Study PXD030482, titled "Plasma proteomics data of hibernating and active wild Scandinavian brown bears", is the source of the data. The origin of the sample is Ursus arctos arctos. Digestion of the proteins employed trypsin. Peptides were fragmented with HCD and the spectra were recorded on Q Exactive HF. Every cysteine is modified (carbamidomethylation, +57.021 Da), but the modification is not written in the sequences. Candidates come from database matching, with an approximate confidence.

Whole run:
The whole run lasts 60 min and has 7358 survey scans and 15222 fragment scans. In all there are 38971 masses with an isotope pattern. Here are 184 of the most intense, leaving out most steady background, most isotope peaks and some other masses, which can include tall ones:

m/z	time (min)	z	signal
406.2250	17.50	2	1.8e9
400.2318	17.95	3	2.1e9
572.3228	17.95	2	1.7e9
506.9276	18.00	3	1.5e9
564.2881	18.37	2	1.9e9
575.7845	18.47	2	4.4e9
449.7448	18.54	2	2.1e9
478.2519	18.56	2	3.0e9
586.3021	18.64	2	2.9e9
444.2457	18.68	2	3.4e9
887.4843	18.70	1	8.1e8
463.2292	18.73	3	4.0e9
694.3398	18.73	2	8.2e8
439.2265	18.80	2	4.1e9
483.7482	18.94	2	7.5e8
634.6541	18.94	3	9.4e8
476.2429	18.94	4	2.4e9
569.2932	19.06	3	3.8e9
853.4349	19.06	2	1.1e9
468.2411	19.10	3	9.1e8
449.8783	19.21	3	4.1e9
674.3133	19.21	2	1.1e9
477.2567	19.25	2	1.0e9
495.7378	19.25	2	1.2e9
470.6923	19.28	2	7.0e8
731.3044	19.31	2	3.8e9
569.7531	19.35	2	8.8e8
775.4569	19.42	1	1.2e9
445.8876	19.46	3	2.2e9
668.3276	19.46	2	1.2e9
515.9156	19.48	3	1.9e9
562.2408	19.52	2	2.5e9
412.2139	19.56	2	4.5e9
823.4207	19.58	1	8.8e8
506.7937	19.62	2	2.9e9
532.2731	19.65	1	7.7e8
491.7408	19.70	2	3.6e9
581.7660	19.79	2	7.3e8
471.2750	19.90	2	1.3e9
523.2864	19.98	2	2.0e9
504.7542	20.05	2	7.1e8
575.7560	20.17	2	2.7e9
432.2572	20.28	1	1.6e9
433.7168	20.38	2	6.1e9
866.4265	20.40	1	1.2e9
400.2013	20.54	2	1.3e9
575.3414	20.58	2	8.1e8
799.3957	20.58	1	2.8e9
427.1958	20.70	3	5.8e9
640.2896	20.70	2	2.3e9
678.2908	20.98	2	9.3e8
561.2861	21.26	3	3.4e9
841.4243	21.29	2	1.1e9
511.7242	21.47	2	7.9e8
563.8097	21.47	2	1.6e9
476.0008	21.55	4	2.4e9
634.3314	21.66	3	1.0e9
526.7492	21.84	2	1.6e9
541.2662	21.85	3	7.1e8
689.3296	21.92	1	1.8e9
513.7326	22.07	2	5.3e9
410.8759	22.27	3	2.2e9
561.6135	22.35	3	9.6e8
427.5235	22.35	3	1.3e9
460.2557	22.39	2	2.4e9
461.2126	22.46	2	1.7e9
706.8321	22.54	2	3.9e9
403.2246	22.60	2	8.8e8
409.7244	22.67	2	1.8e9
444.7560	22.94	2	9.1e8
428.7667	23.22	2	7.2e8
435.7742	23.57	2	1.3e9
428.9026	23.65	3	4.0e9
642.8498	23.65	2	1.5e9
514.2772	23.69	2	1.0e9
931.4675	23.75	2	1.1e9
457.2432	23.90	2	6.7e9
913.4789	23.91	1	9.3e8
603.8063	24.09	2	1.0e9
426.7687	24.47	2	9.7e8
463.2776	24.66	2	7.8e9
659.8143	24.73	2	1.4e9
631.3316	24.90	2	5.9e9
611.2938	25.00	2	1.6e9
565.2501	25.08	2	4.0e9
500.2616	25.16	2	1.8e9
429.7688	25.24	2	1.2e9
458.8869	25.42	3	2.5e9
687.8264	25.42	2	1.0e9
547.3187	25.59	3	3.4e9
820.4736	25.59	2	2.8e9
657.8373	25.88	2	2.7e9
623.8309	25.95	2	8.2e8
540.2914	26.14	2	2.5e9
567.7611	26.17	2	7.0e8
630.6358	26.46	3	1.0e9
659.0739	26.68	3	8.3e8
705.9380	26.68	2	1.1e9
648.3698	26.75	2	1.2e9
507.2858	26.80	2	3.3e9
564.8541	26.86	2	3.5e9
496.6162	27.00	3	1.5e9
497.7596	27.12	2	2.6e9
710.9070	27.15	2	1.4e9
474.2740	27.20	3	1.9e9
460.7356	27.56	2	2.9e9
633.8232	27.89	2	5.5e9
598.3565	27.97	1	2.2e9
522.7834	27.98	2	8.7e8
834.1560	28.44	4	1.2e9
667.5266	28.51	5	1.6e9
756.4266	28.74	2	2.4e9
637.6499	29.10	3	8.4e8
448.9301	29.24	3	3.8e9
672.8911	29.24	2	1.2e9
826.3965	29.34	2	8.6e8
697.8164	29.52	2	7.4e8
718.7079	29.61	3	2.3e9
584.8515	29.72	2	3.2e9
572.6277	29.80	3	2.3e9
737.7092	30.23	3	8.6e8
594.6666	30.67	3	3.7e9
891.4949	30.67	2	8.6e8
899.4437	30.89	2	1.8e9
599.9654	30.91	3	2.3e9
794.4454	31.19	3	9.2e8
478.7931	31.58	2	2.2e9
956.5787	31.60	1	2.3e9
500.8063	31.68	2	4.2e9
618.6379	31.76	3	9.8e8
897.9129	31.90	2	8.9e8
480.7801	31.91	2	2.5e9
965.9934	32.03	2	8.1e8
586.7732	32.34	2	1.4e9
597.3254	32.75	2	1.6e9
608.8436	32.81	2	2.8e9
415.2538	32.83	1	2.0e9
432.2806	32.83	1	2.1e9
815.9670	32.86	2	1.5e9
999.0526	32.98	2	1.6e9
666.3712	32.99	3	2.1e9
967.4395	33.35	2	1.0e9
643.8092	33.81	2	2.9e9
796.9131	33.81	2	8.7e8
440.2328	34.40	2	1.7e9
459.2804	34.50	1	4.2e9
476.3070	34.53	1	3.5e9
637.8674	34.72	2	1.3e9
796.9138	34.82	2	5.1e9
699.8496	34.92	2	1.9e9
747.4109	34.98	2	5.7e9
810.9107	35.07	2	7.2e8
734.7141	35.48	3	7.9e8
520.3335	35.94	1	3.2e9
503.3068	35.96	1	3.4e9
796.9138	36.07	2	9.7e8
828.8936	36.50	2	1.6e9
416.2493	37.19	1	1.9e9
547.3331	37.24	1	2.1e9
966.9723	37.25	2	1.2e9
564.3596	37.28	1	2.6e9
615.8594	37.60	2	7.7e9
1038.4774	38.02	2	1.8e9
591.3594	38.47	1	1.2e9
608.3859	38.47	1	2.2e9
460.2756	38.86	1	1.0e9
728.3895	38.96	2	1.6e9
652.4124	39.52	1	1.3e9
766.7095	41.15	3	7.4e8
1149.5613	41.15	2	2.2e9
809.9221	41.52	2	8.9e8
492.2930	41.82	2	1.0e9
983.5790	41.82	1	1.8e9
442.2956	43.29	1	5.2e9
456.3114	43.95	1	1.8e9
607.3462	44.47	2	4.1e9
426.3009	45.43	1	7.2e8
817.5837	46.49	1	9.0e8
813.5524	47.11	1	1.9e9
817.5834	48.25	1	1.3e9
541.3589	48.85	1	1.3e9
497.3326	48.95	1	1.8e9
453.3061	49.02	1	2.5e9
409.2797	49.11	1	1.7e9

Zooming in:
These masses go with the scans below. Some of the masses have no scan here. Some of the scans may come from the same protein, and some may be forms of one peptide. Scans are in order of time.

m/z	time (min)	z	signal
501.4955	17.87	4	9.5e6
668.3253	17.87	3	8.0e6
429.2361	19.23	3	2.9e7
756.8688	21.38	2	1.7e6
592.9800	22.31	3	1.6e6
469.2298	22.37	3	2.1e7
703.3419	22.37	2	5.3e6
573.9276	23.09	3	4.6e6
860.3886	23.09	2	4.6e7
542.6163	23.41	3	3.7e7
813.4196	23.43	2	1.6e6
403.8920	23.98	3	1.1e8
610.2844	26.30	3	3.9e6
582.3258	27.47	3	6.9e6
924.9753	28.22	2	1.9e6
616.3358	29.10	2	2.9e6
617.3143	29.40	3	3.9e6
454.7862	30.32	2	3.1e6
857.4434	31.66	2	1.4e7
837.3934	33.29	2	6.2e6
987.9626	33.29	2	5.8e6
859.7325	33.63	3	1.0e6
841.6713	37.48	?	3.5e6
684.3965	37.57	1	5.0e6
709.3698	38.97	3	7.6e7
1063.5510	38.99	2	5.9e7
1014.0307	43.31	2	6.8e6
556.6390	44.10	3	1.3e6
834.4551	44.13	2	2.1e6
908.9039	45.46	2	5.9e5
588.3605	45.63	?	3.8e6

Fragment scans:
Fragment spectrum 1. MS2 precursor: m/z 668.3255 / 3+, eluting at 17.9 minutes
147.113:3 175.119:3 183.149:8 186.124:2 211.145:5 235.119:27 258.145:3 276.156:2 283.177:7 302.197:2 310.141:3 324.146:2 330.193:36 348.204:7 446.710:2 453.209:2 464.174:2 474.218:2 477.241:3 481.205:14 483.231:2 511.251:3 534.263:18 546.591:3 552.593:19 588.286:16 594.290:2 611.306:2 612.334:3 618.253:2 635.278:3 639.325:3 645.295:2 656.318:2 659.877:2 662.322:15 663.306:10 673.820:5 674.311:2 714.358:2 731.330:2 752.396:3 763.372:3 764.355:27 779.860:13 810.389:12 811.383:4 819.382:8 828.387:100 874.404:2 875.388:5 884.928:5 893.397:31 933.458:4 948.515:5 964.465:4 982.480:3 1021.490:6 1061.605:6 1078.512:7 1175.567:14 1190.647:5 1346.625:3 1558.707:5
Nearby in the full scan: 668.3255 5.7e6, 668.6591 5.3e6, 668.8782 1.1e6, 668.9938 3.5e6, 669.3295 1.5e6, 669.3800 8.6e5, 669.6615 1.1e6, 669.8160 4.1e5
Sequence: HPLPPDGNPGKETEGGSGTR
Estimated probability: 99%
Next best: none
Marked peaks:
mz,ion
175.119,y1
477.241,y5
534.263,y6
663.306,y7
764.355,y8
893.397,y9
1021.490,y10
511.251,y10++
1078.512,y11
1175.567,y12
588.286,y12++
1346.625,y14
673.820,y14++
731.330,y15++
1558.707,y16
779.860,y16++
552.593,y17+++
884.928,y18++
933.458,y19++
235.119,b2
348.204,b3
714.358,b7
982.480,b10
875.388,y9-H2O
819.382,y17-H2O++
330.193,b3-H2O
639.325,b6-H2O
810.389,b8-H2O
964.465,b10-H2O
483.231,b10-NH3++
611.306,b12-H2O++
662.322,prec-H2O+++
183.149,internal PL-CO
186.124,internal GK
211.145,internal PL
258.145,internal KE
283.177,internal PGK
310.141,internal PPD
481.205,internal PPDGN

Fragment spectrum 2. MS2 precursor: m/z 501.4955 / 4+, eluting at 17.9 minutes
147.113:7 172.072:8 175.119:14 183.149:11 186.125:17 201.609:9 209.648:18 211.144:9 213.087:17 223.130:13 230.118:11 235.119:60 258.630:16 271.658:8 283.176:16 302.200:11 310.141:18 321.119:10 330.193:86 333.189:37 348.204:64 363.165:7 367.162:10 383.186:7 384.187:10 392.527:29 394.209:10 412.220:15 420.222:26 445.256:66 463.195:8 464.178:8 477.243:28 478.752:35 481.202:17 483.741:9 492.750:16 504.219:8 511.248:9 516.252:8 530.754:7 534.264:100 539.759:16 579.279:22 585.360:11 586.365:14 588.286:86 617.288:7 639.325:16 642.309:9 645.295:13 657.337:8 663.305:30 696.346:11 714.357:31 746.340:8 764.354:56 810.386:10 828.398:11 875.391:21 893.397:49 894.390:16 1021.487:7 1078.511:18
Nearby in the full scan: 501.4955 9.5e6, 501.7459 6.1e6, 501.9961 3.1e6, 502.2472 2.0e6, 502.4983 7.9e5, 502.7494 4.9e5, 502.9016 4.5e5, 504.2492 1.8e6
The same neutral mass as scan 1, in a different charge state and at about the same time. Recurring here: scan 1's y6, y7, y8, y9, y10, y10++, y11 and y12++.
Sequence: HPLPPDGNPGKETEGGSGTR
Estimated probability: 99%
Next best: none
Marked peaks:
mz,ion
175.119,y1
333.189,y3
420.222,y4
477.243,y5
534.264,y6
663.305,y7
764.354,y8
893.397,y9
1021.487,y10
511.248,y10++
1078.511,y11
539.759,y11++
588.286,y12++
392.527,y12+++
235.119,b2
348.204,b3
445.256,b4
223.130,b4++
271.658,b5++
657.337,b6
714.357,b7
828.398,b8
201.609,y4-H2O++
230.118,y5-H2O++
516.252,y6-H2O
258.630,y6-H2O++
645.295,y7-H2O
746.340,y8-H2O
875.391,y9-H2O
530.754,y11-H2O++
579.279,y12-H2O++
330.193,b3-H2O
639.325,b6-H2O
696.346,b7-H2O
810.386,b8-H2O
172.072,internal GN
183.149,internal PL-CO
186.125,internal GK
211.144,internal PL
213.087,internal PD
283.176,internal PGK
310.141,internal PPD
367.162,internal PPDG
412.220,internal PGKE
481.202,internal PPDGN
642.309,internal PGKETE

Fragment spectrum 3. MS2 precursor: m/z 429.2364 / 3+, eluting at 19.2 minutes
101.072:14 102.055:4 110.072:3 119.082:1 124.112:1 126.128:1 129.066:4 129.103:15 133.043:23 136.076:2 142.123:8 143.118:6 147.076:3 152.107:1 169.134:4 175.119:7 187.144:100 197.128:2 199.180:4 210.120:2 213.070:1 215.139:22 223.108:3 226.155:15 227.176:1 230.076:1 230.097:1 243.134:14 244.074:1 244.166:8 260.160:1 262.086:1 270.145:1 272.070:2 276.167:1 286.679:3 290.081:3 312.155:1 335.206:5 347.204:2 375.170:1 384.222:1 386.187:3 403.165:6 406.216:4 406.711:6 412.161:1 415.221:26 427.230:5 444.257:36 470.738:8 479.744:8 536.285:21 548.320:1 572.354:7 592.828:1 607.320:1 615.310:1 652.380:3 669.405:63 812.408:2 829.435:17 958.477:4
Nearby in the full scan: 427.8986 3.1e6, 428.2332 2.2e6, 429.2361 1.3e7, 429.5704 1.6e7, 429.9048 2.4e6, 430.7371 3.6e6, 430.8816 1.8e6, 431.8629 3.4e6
Sequence: TILECPKPATR
Estimated probability: 99%
Next best: none
Marked peaks:
mz,ion
175.119,y1
276.167,y2
347.204,y3
444.257,y4
572.354,y5
286.679,y5++
669.405,y6
335.206,y6++
829.435,y7
415.221,y7++
958.477,y8
479.744,y8++
536.285,y9++
592.828,y10++
215.139,b2
427.230,y4-NH3
652.380,y6-NH3
812.408,y7-NH3
406.216,y7-H2O++
406.711,y7-NH3++
470.738,y8-H2O++
197.128,b2-H2O
187.144,a2
199.180,internal IL-CO
226.155,internal PK
227.176,internal IL
243.134,internal LE
262.086,internal EC-CO
270.145,internal PAT
272.070,internal EC-H2O
290.081,internal EC
386.187,internal CPK
403.165,internal LEC
102.055,Imm-E
133.043,Imm-C(cam)

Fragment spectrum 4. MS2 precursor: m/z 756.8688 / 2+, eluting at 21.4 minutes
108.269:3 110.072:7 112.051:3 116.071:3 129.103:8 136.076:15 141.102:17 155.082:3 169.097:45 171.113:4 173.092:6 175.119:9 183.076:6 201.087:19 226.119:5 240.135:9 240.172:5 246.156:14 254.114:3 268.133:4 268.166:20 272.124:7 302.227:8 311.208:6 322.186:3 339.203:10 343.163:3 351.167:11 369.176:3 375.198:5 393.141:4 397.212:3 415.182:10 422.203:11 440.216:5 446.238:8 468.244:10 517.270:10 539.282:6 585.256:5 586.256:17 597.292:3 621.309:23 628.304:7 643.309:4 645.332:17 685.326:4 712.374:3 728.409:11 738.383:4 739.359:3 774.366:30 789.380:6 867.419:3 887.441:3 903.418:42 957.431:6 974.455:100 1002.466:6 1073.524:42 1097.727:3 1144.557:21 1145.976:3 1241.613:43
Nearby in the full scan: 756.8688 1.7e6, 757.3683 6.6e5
Sequence: EAAPAVAEEQAAEAR
Estimated probability: 99%
Next best: none
Marked peaks:
mz,ion
175.119,y1
246.156,y2
375.198,y3
446.238,y4
517.270,y5
645.332,y6
774.366,y7
903.418,y8
974.455,y9
1073.524,y10
1144.557,y11
1241.613,y12
621.309,y12++
201.087,b2
272.124,b3
369.176,b4
440.216,b5
539.282,b6
739.359,b8
628.304,y6-NH3
957.431,y9-NH3
183.076,b2-H2O
254.114,b3-H2O
351.167,b4-H2O
422.203,b5-H2O
173.092,a2
141.102,internal AP-CO
169.097,internal AP
171.113,internal AV
240.135,internal AAP
268.166,internal PAV
339.203,internal APAV
343.163,internal AAEA
468.244,internal PAVAE
597.292,internal PAVAEE

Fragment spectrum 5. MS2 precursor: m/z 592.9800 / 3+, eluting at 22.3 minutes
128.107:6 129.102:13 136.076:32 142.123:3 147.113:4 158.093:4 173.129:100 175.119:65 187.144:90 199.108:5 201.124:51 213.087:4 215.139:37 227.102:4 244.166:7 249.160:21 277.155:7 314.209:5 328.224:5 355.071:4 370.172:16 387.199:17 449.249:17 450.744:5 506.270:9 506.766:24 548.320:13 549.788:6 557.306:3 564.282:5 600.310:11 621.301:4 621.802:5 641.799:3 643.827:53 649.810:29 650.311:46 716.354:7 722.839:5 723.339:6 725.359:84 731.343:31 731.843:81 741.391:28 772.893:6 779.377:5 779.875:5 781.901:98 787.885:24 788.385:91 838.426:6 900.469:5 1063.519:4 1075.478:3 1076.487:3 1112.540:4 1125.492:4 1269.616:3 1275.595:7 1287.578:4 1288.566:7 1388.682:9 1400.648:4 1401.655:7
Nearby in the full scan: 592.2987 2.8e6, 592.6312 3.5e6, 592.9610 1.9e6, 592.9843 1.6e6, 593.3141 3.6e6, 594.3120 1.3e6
Sequence: TIIYSTSNRPSGIPDR
Estimated probability: 99%
Next best: none
Marked peaks:
mz,ion
175.119,y1
387.199,y3
557.306,y5
741.391,y7
449.249,y8++
506.270,y9++
549.788,y10++
600.310,y11++
643.827,y12++
725.359,y13++
781.901,y14++
215.139,b2
328.224,b3
158.093,y1-NH3
370.172,y3-NH3
1269.616,y12-NH3
716.354,y13-H2O++
772.893,y14-H2O++
187.144,a2
213.087,internal PD
249.160,internal IY-CO
277.155,internal IY
136.076,Imm-Y

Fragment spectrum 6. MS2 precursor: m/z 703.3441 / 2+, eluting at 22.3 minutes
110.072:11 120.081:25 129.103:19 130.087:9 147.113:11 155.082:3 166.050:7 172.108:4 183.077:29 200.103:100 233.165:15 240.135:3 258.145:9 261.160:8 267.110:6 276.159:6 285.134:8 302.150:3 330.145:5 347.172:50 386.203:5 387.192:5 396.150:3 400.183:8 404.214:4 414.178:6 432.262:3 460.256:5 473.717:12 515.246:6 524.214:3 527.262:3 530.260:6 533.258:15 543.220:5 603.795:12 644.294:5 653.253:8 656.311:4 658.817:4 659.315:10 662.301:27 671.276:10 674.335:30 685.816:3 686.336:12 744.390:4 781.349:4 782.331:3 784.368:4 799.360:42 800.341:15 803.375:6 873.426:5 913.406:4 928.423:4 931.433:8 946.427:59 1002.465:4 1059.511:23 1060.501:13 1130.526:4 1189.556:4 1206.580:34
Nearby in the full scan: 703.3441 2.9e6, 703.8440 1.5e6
Sequence: AQFIFHEEQEK
Estimated probability: 99%
Next best: none
Marked peaks:
mz,ion
147.113,y1
276.159,y2
404.214,y3
533.258,y4
662.301,y5
799.360,y6
400.183,y6++
946.427,y7
473.717,y7++
1059.511,y8
530.260,y8++
1206.580,y9
603.795,y9++
200.103,b2
347.172,b3
460.256,b4
744.390,b6
873.426,b7
1002.465,b8
1130.526,b9
129.103,y1-H2O
130.087,y1-NH3
258.145,y2-H2O
386.203,y3-H2O
387.192,y3-NH3
515.246,y4-H2O
644.294,y5-H2O
781.349,y6-H2O
782.331,y6-NH3
928.423,y7-H2O
1189.556,y9-NH3
658.817,y10-H2O++
659.315,y10-NH3++
183.077,b2-NH3
330.145,b3-NH3
172.108,a2
432.262,a4
233.165,internal FI-CO
261.160,internal FI
267.110,internal HE
285.134,internal FH
396.150,internal HEE
414.178,internal FHE
524.214,internal HEEQ
527.262,internal IFHE
543.220,internal FHEE
110.072,Imm-H
120.081,Imm-F

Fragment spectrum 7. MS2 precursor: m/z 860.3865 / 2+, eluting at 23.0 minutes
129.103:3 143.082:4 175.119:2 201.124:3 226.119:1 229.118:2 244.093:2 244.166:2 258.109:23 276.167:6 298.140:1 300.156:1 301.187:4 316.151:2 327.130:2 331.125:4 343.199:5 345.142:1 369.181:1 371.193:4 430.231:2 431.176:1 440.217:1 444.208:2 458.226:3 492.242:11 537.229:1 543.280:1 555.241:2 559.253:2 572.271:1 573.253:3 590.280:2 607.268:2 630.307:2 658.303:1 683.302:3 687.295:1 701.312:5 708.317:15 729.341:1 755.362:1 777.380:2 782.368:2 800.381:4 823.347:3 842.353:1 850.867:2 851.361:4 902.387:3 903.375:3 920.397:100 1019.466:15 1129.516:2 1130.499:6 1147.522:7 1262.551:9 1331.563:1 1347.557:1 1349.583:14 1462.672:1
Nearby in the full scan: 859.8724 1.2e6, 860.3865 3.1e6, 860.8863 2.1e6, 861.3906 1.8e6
Sequence: AADLSDQVPDTDSETR
Estimated probability: 99%
Next best: none
Marked peaks:
mz,ion
175.119,y1
276.167,y2
492.242,y4
607.268,y5
708.317,y6
823.347,y7
920.397,y8
1019.466,y9
1147.522,y10
1262.551,y11
1349.583,y12
1462.672,y13
143.082,b2
258.109,b3
371.193,b4
458.226,b5
573.253,b6
701.312,b7
800.381,b8
902.387,y8-H2O
903.375,y8-NH3
1129.516,y10-H2O
1130.499,y10-NH3
1331.563,y12-H2O
440.217,b5-H2O
555.241,b6-H2O
683.302,b7-H2O
782.368,b8-H2O
343.199,a4
430.231,a5
201.124,internal LS
229.118,internal DL
244.093,internal DQ
298.140,internal DLS-H2O
300.156,internal ADL
316.151,internal DLS
331.125,internal SDQ
431.176,internal DLSD
444.208,internal LSDQ

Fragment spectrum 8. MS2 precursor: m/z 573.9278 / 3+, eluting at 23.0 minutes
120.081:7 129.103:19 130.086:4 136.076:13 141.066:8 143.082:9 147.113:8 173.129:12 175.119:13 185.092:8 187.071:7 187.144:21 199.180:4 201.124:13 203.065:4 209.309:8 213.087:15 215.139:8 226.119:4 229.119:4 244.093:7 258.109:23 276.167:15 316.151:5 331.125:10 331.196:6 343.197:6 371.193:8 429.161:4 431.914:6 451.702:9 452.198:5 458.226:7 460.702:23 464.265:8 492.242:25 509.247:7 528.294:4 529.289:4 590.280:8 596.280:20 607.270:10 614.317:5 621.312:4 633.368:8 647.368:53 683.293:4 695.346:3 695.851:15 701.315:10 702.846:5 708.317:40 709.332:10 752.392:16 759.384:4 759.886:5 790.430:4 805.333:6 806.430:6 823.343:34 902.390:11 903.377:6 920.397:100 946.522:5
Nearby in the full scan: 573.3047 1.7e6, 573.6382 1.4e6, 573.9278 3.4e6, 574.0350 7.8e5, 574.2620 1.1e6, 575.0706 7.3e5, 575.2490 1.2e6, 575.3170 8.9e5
Same neutral mass as scan 7, at another charge and at about the same time. Recurring here: scan 7's b7, y1, y2, y4, y5, y6, y7 and y8.
Sequence: AADLSDQVPDTDSETR
Estimated probability: 99%
Next best: none
Marked peaks:
mz,ion
175.119,y1
276.167,y2
492.242,y4
607.270,y5
708.317,y6
823.343,y7
920.397,y8
460.702,y8++
143.082,b2
258.109,b3
371.193,b4
458.226,b5
701.315,b7
805.333,y7-H2O
902.390,y8-H2O
903.377,y8-NH3
451.702,y8-H2O++
343.197,a4
173.129,internal LS-CO
185.092,internal PD-CO
187.071,internal AD
201.124,internal LS
203.065,internal SD
213.087,internal PD
229.119,internal DL
244.093,internal DQ
316.151,internal DLS
331.125,internal SDQ
429.161,internal PDTD

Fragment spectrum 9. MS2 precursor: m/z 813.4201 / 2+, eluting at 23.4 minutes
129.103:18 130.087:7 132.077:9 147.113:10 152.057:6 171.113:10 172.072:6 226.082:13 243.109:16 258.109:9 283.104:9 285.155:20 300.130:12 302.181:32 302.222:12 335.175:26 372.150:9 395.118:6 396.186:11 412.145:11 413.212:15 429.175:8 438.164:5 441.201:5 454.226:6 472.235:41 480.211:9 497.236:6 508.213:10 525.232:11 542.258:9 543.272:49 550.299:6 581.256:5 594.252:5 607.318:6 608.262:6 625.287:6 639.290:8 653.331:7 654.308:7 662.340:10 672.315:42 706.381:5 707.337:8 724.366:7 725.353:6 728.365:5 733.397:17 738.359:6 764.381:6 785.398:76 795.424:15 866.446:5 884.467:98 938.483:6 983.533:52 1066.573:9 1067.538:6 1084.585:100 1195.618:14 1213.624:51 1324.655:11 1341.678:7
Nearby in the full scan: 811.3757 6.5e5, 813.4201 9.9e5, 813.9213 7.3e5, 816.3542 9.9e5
Sequence: LGNQETVVLEAHGMK
Estimated probability: 99%
Next best: none
Marked peaks:
mz,ion
147.113,y1
335.175,y3
472.235,y4
543.272,y5
672.315,y6
785.398,y7
884.467,y8
983.533,y9
1084.585,y10
1213.624,y11
607.318,y11++
1341.678,y12
728.365,y13++
171.113,b2
285.155,b3
413.212,b4
542.258,b5
129.103,y1-H2O
130.087,y1-NH3
454.226,y4-H2O
654.308,y6-H2O
866.446,y8-H2O
1066.573,y10-H2O
1195.618,y11-H2O
1324.655,y12-NH3
662.340,y12-H2O++
396.186,b4-NH3
525.232,b5-NH3
625.287,b6-H2O
724.366,b7-H2O
725.353,b7-NH3
172.072,internal GN
243.109,internal NQ
258.109,internal QE
300.130,internal GNQ
372.150,internal NQE
429.175,internal GNQE

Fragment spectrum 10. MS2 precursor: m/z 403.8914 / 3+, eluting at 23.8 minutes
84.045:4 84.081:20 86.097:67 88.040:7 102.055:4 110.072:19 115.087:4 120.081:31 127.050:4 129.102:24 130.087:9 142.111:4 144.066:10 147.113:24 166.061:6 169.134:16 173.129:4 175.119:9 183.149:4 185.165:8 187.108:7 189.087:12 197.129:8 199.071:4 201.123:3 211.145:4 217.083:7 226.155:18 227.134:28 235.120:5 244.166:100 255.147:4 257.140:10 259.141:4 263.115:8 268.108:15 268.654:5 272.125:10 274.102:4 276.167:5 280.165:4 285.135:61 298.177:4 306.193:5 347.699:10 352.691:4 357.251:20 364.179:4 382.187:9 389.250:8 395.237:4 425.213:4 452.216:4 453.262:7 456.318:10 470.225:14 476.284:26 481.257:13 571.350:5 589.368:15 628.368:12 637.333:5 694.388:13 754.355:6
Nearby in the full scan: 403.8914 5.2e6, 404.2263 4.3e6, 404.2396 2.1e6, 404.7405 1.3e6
Sequence: FHPVTGDVLPK
Estimated probability: 99%
Next best: none
Marked peaks:
mz,ion
147.113,y1
244.166,y2
357.251,y3
456.318,y4
571.350,y5
628.368,y6
285.135,b2
382.187,b3
481.257,b4
754.355,b7
129.102,y1-H2O
130.087,y1-NH3
226.155,y2-H2O
364.179,b3-H2O
257.140,a2
453.262,a4
169.134,internal PV-CO
173.129,internal VT-CO
183.149,internal LP-CO
197.129,internal PV
201.123,internal VT
211.145,internal LP
235.120,internal HP
272.125,internal GDV
274.102,internal TGD
280.165,internal PVT-H2O
298.177,internal PVT
470.225,internal PVTGD
84.081,Imm-K-NH3
86.097,Imm-L/I
88.040,Imm-D
110.072,Imm-H
120.081,Imm-F

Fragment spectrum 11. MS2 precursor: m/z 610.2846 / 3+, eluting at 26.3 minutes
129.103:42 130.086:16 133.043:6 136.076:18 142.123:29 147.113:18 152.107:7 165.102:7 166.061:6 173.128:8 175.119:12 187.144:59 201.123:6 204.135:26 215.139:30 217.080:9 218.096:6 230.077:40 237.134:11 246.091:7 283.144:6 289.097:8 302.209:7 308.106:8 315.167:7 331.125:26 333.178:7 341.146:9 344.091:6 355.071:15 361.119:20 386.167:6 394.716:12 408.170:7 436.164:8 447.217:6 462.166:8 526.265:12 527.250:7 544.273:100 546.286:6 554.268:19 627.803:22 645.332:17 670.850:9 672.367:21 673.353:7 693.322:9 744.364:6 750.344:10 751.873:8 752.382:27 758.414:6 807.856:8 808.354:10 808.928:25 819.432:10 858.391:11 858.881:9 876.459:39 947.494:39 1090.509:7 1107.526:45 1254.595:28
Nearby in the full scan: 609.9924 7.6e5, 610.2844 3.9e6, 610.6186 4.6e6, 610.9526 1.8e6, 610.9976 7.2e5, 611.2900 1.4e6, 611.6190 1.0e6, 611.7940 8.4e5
Sequence: ITDNMFCAGFKPNEGK
Estimated probability: 99%
Next best: none
Marked peaks:
mz,ion
147.113,y1
204.135,y2
333.178,y3
447.217,y4
544.273,y5
672.367,y6
819.432,y7
876.459,y8
947.494,y9
1107.526,y10
554.268,y10++
1254.595,y11
627.803,y11++
693.322,y12++
750.344,y13++
807.856,y14++
215.139,b2
129.103,y1-H2O
130.086,y1-NH3
315.167,y3-H2O
526.265,y5-H2O
527.250,y5-NH3
1090.509,y10-NH3
187.144,a2
218.096,internal NM-CO
230.077,internal DN
246.091,internal NM
289.097,internal CAG
308.106,internal FC
331.125,internal TDN
341.146,internal PNE
361.119,internal DNM
436.164,internal FCAG
462.166,internal TDNM
133.043,Imm-C(cam)
808.354,y14++ iso1

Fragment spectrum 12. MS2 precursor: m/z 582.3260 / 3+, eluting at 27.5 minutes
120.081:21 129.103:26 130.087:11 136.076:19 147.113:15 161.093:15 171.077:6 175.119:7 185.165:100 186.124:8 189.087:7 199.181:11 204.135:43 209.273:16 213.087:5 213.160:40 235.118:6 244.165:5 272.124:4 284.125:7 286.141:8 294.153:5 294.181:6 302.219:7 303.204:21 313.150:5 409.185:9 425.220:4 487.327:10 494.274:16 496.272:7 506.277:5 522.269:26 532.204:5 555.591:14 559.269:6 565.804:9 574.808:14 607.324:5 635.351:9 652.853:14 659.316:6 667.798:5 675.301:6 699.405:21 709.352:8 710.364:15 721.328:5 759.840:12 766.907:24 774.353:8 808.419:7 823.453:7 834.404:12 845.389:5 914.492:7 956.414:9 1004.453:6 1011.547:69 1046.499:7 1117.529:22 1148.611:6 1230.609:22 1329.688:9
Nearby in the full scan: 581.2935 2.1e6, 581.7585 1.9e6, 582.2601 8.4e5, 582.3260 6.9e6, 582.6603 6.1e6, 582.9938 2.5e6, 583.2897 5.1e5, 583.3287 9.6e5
Sequence: VLLDGVHPSQPDALVGK
Estimated probability: 99%
Next best: none
Marked peaks:
mz,ion
147.113,y1
204.135,y2
303.204,y3
487.327,y5
244.165,y5++
699.405,y7
914.492,y9
1011.547,y10
506.277,y10++
1148.611,y11
574.808,y11++
652.853,y13++
710.364,y14++
766.907,y15++
823.453,y16++
213.160,b2
1329.688,b13
129.103,y1-H2O
130.087,y1-NH3
186.124,y2-H2O
565.804,y11-H2O++
185.165,a2
213.087,internal PD
235.118,internal HP
272.124,internal DGV
284.125,internal PDA
286.141,internal LDG
313.150,internal PSQ
409.185,internal DGVH

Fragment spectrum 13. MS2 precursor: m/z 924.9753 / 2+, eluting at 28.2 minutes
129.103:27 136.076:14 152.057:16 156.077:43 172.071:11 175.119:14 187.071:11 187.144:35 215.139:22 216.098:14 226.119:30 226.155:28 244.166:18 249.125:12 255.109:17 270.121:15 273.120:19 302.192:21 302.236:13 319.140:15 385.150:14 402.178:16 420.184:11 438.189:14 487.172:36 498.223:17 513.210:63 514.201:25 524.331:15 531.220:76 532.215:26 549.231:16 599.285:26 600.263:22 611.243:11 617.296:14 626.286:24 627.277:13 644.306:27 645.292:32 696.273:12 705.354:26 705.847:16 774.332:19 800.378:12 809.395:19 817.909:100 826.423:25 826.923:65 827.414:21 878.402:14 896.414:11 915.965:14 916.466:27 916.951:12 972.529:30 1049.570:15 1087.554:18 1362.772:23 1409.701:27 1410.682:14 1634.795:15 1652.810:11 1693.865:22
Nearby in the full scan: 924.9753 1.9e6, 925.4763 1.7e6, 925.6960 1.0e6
Sequence: TLPQPQRVESLLGCNH
Estimated probability: 90%
Next best: none
Marked peaks:
mz,ion
156.077,y1
270.121,y2
487.172,y4
600.263,y5
800.378,y7
1409.701,y12
705.354,y12++
1634.795,y14
817.909,y14++
215.139,b2
1049.570,b9
1362.772,b12
1693.865,b15
809.395,y14-NH3++
187.144,a2
915.965,prec-H2O++
916.466,prec-NH3++

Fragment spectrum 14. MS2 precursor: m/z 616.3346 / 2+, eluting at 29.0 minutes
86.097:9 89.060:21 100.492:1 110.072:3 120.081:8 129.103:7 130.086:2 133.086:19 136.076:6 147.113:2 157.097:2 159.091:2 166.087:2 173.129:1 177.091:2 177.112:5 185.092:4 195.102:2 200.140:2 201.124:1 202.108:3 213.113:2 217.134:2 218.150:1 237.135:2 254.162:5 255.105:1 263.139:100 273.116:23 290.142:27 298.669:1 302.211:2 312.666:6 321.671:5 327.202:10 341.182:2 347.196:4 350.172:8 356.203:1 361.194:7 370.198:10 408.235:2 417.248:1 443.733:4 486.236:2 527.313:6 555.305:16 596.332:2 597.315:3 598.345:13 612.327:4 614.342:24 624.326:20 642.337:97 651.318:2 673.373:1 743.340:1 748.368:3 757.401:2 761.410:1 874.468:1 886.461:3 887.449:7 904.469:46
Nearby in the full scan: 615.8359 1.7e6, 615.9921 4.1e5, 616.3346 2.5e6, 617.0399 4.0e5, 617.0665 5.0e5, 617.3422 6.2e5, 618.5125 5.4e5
Sequence: unknown

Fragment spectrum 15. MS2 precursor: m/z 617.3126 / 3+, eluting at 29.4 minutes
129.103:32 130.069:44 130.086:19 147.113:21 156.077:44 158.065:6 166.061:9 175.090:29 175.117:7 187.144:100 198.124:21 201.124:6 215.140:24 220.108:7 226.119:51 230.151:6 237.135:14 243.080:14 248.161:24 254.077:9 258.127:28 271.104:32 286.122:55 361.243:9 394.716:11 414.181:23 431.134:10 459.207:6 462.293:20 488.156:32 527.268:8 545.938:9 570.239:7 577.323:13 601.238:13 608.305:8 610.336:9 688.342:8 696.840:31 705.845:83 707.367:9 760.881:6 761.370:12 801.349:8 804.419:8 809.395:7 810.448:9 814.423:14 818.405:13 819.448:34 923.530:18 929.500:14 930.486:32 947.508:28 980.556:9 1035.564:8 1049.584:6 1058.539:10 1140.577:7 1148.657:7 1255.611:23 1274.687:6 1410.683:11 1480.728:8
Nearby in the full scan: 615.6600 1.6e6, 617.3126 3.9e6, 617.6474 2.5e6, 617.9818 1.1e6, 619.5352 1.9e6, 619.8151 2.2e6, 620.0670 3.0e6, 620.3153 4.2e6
Relative to scan 13, the neutral mass is about 0.98 Da heavier. The peaks in common include scan 13's b2, b9 and y1. Shifted by that mass, divided by the ion's charge: scan 13's y2 to 271.104, y4 to 488.156, y5 to 601.238, y12 to 1410.683, y12++ to 705.845.
Sequence: TLPQPQRVESLLGCN[Deamidated]H
Estimated probability: 99%
Next best: none
Marked peaks:
mz,ion
156.077,y1
271.104,y2
431.134,y3
488.156,y4
601.238,y5
1410.683,y12
705.845,y12++
818.405,y14++
545.938,y14+++
215.140,b2
1049.584,b9
254.077,y2-NH3
696.840,y12-H2O++
809.395,y14-H2O++
187.144,a2
610.336,internal PQRVE

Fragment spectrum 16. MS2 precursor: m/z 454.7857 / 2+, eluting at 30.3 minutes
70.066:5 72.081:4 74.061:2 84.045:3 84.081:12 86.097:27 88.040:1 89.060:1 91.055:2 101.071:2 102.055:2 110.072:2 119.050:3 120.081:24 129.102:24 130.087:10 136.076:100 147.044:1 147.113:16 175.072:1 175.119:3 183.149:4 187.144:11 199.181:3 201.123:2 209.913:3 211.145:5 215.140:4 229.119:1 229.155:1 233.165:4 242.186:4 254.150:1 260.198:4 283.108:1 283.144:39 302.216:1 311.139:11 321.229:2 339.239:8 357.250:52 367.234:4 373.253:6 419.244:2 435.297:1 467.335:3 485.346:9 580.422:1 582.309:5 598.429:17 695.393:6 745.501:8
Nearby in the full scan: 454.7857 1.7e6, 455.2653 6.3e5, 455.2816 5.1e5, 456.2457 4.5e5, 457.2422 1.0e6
Sequence: unassigned

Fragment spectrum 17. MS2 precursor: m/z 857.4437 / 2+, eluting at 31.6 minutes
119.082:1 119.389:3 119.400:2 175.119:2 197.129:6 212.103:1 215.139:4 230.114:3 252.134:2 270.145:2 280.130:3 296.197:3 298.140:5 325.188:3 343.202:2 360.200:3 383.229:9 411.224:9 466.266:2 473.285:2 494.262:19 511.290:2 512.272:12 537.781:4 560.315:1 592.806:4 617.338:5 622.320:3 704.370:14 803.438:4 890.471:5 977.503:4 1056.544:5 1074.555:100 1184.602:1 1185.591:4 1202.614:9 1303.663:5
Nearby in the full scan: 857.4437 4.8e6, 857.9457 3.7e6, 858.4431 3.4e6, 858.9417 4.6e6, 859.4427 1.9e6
Sequence: [Gln->pyro-Glu]-QSVLTQPSSVSGSLGQR
Estimated probability: 99%
Next best: none
Marked peaks:
mz,ion
175.119,y1
360.200,y3
473.285,y4
560.315,y5
617.338,y6
704.370,y7
803.438,y8
890.471,y9
977.503,y10
1074.555,y11
537.781,y11++
1202.614,y12
1303.663,y13
298.140,b3
411.224,b4
512.272,b5
1056.544,y11-H2O
1184.602,y12-H2O
1185.591,y12-NH3
592.806,y12-H2O++
280.130,b3-H2O
494.262,b5-H2O
622.320,b6-H2O
270.145,a3
383.229,a4
197.129,internal LT-H2O
212.103,internal TQ-H2O
215.139,internal LT
230.114,internal TQ

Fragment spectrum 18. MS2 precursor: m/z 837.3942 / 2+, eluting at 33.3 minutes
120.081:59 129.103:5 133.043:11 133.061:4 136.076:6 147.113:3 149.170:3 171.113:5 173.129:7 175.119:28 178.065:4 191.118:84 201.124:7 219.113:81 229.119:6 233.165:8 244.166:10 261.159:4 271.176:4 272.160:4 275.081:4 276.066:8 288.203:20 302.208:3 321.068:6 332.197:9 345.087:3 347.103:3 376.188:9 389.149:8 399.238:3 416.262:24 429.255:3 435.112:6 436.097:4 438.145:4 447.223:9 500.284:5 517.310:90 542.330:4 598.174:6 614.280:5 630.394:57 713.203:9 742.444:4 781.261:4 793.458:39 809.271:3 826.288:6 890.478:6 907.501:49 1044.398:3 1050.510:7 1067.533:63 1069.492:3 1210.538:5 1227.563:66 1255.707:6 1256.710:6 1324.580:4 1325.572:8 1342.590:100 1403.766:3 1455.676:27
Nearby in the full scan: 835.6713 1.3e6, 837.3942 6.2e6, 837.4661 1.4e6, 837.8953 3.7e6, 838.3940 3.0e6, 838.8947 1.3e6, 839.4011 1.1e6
Sequence: AFLDCCNYITQLR
Estimated probability: 99%
Next best: none
Marked peaks:
mz,ion
175.119,y1
288.203,y2
416.262,y3
517.310,y4
630.394,y5
793.458,y6
907.501,y7
1067.533,y8
1227.563,y9
614.280,y9++
1342.590,y10
1455.676,y11
219.113,b2
332.197,b3
447.223,b4
1044.398,b8
271.176,y2-NH3
399.238,y3-NH3
500.284,y4-NH3
890.478,y7-NH3
1050.510,y8-NH3
1210.538,y9-NH3
1324.580,y10-H2O
1325.572,y10-NH3
191.118,a2
201.124,internal LD-CO
229.119,internal LD
233.165,internal FL-CO
261.159,internal FL
275.081,internal CN
276.066,internal DC
321.068,internal CC
376.188,internal FLD
389.149,internal LDC
435.112,internal CCN
436.097,internal DCC
438.145,internal CNY
598.174,internal CCNY
120.081,Imm-F
133.043,Imm-C(cam)
136.076,Imm-Y

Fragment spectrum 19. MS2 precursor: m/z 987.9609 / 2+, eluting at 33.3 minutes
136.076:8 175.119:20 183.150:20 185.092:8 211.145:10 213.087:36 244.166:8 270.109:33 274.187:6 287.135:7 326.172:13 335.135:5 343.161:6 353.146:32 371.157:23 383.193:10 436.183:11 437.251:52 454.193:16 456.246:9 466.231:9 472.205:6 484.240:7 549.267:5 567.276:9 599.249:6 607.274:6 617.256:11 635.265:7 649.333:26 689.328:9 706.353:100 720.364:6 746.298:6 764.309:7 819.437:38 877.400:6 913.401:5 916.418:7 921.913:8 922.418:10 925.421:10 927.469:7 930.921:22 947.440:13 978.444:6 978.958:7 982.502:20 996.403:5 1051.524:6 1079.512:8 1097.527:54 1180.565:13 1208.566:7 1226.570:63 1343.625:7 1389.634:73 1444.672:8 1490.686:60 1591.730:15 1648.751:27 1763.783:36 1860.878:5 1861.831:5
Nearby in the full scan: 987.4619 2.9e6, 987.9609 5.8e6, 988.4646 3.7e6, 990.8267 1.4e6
Sequence: no reliable match

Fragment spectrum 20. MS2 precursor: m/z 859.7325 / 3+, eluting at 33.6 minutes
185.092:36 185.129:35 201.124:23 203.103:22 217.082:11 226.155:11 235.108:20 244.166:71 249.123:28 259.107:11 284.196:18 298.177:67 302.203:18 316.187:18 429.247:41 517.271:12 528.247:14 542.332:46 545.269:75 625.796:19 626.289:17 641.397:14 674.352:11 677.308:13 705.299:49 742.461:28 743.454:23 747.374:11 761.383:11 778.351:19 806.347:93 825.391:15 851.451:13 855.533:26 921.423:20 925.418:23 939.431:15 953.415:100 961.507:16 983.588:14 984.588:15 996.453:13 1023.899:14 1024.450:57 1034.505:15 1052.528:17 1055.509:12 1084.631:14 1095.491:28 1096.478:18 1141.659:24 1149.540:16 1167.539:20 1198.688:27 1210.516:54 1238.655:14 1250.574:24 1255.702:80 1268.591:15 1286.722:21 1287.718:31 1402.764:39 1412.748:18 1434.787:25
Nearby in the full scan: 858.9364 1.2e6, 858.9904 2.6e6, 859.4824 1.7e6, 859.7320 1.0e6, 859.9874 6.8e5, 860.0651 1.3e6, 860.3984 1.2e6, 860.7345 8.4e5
Sequence: EFGSPHGINLDTVDAAFTCPGTS[Formyl]R
Estimated probability: 55%
Next best: EFGSPHGINLDTVDAAFTCPGT[Formyl]SR (prob. 30%)
Marked peaks for the leading candidate:
mz,ion
545.269,y5
705.299,y6
806.347,y7
953.415,y8
1024.450,y9
1095.491,y10
1210.516,y11
825.391,b8
939.431,b9
1167.539,b11
1268.591,b12
528.247,y5-NH3
259.107,b2-H2O
921.423,b9-H2O
1034.505,b10-H2O
1149.540,b11-H2O
1250.574,b12-H2O
625.796,b12-H2O++
626.289,b12-NH3++
249.123,a2
185.092,internal SP
201.124,internal TV
217.082,internal DT

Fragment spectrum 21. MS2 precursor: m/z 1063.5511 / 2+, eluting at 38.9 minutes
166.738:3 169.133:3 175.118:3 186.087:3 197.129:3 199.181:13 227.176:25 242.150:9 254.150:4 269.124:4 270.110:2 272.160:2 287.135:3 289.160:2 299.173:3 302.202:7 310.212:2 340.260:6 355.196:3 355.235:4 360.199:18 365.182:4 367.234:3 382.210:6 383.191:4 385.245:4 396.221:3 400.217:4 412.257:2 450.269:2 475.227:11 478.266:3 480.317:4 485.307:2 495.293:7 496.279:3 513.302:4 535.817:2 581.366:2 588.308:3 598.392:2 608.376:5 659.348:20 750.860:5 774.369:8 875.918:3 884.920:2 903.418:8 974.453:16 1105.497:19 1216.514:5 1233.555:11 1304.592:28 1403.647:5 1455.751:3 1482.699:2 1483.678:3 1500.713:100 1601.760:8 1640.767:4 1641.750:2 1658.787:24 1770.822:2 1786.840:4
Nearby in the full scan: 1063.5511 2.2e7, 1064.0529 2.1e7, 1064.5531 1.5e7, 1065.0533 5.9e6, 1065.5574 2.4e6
Sequence: ILLQGTPVAQMAEDAIDANR
Estimated probability: 99%
Next best: none
Marked peaks:
mz,ion
175.118,y1
289.160,y2
360.199,y3
475.227,y4
588.308,y5
659.348,y6
774.369,y7
903.418,y8
974.453,y9
1105.497,y10
1233.555,y11
1304.592,y12
1500.713,y14
750.860,y14++
1601.760,y15
1658.787,y16
1786.840,y17
227.176,b2
340.260,b3
1482.699,y14-H2O
1483.678,y14-NH3
1640.767,y16-H2O
1641.750,y16-NH3
884.920,y17-H2O++
608.376,b6-H2O
199.181,a2
169.133,internal PV-CO
186.087,internal QG
197.129,internal PV
242.150,internal LQ
269.124,internal QGT-H2O
287.135,internal QGT
299.173,internal LQG
355.196,internal GTPV
355.235,internal LLQ
400.217,internal LQGT
412.257,internal LLQG

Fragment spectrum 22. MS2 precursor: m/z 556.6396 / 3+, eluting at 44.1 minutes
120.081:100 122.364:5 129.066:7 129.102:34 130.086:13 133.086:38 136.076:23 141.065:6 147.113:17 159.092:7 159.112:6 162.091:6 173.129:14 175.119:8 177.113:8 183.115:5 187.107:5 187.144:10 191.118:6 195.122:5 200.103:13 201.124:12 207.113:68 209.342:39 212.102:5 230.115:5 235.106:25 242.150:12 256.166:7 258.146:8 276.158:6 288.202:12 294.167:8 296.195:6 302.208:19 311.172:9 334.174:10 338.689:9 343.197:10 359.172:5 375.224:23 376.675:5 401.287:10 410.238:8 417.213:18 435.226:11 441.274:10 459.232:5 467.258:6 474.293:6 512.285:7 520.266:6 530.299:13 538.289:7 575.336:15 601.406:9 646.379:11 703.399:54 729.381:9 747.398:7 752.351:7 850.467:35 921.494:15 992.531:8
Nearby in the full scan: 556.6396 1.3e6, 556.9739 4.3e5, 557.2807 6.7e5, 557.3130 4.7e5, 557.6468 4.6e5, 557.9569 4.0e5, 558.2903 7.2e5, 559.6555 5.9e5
Sequence: SFVTIQAAFGATVVEK
Estimated probability: 99%
Next best: none
Marked peaks:
mz,ion
147.113,y1
276.158,y2
375.224,y3
474.293,y4
575.336,y5
646.379,y6
703.399,y7
850.467,y8
921.494,y9
992.531,y10
235.106,b2
334.174,b3
435.226,b4
747.398,b7
129.102,y1-H2O
130.086,y1-NH3
258.146,y2-H2O
343.197,y7-H2O++
417.213,b4-H2O
530.299,b5-H2O
729.381,b7-H2O
207.113,a2
129.066,internal GA
173.129,internal VT-CO
183.115,internal VT-H2O
200.103,internal QA
201.124,internal VT
212.102,internal GAT-H2O
230.115,internal GAT
242.150,internal IQ
120.081,Imm-F

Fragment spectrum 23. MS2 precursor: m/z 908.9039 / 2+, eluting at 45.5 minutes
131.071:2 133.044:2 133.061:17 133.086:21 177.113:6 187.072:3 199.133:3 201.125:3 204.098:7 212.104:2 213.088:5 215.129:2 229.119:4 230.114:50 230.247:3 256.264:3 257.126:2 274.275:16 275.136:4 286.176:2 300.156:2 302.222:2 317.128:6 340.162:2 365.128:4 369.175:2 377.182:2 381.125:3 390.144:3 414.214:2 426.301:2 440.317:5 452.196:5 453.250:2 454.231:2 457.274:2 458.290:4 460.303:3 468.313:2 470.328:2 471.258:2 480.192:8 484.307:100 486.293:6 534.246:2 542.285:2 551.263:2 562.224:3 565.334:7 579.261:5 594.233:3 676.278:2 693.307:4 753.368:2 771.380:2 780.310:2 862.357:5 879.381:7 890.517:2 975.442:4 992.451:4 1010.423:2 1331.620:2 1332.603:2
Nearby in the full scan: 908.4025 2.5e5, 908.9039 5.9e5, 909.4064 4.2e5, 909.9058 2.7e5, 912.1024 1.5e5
Sequence: DLASFTEDMIVFGCPN picked at isotope +1
Estimated probability: 99%
Next best: none
Marked peaks:
mz,ion
133.061,y1
230.114,y2
390.144,y3
594.233,y5
693.307,y6
229.119,b2
300.156,b3
879.381,b8
1010.423,b9
212.104,y2-H2O
213.088,y2-NH3
676.278,y6-NH3
369.175,b4-H2O
201.125,a2
365.128,internal FGC
133.044,Imm-C(cam)

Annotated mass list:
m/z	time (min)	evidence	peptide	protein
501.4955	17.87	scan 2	HPLPPDGNPGKETEGGSGTR	HPX
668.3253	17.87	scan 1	HPLPPDGNPGKETEGGSGTR	HPX
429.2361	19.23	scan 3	TILECPKPATR	Complement C3 (A0A8M1FPW0)
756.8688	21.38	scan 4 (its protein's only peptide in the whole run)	EAAPAVAEEQAAEAR	MXRA7 (rests on one peptide)
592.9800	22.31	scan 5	TIIYSTSNRPSGIPDR	Ig-like domain-containing protein (A0A452RJL6)
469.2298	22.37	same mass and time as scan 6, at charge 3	AQFIFHEEQEK	Complement C3 (A0A8M1FPW0)
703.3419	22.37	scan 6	AQFIFHEEQEK	Complement C3 (A0A8M1FPW0)
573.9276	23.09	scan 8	AADLSDQVPDTDSETR	Complement C3 (A0A8M1FPW0)
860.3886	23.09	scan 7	AADLSDQVPDTDSETR	Complement C3 (A0A8M1FPW0)
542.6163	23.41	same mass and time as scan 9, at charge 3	LGNQETVVLEAHGMK	Complement C3 (A0A8M1FPW0)
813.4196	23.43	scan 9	LGNQETVVLEAHGMK	Complement C3 (A0A8M1FPW0)
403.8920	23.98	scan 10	FHPVTGDVLPK	HPX
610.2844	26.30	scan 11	ITDNMFCAGFKPNEGK	Prothrombin (A0A8M1GH29)
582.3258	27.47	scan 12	VLLDGVHPSQPDALVGK	Complement C3 (A0A8M1FPW0)
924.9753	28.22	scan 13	TLPQPQRVESLLGCNH	HPX
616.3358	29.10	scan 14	unknown	-
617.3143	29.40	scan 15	TLPQPQRVESLLGCN[Deamidated]H	HPX
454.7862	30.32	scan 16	unknown	-
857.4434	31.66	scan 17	[Gln->pyro-Glu]-QSVLTQPSSVSGSLGQR	Ig-like domain-containing protein (A0A452RJL6)
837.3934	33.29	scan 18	AFLDCCNYITQLR	Complement C3 (A0A8M1FPW0)
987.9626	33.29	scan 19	unknown	-
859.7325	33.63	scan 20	EFGSPHGINLDTVDAAFTCPGTS[Formyl]R (site uncertain)	HPX
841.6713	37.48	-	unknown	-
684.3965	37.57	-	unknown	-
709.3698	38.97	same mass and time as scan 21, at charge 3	ILLQGTPVAQMAEDAIDANR	Complement C3 (A0A8M1FPW0)
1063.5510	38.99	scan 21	ILLQGTPVAQMAEDAIDANR	Complement C3 (A0A8M1FPW0)
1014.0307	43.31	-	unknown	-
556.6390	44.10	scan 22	SFVTIQAAFGATVVEK	Complement C3 (A0A8M1FPW0)
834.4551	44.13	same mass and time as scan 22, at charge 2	SFVTIQAAFGATVVEK	Complement C3 (A0A8M1FPW0)
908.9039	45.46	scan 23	DLASFTEDMIVFGCPN picked at isotope +1	Complement C3 (A0A8M1FPW0)
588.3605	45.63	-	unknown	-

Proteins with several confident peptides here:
- Scans 1, 2, 10, 13, 15 and 20: 4 peptides of Hemopexin (HPX, A0A452SJY2, Ursus americanus). These scans cover residues 24-43, 211-221, 350-373 and 449-464 of its 464 residues.
- Scans 3, 6, 7, 8, 9, 12, 18, 21, 22 and 23: 9 peptides of Complement C3 (C3, A0A8M1FPW0, Ursus maritimus). These scans cover residues 37-51, 104-119, 306-322, 657-667, 710-720, 724-736, 965-1000 and 1648-1663 of its 1663 residues.
- Scans 5 and 17: 2 peptides of Ig-like domain-containing protein (A0A452RJL6, Ursus americanus). These scans cover residues 1-17 and 48-63 of its 127 residues.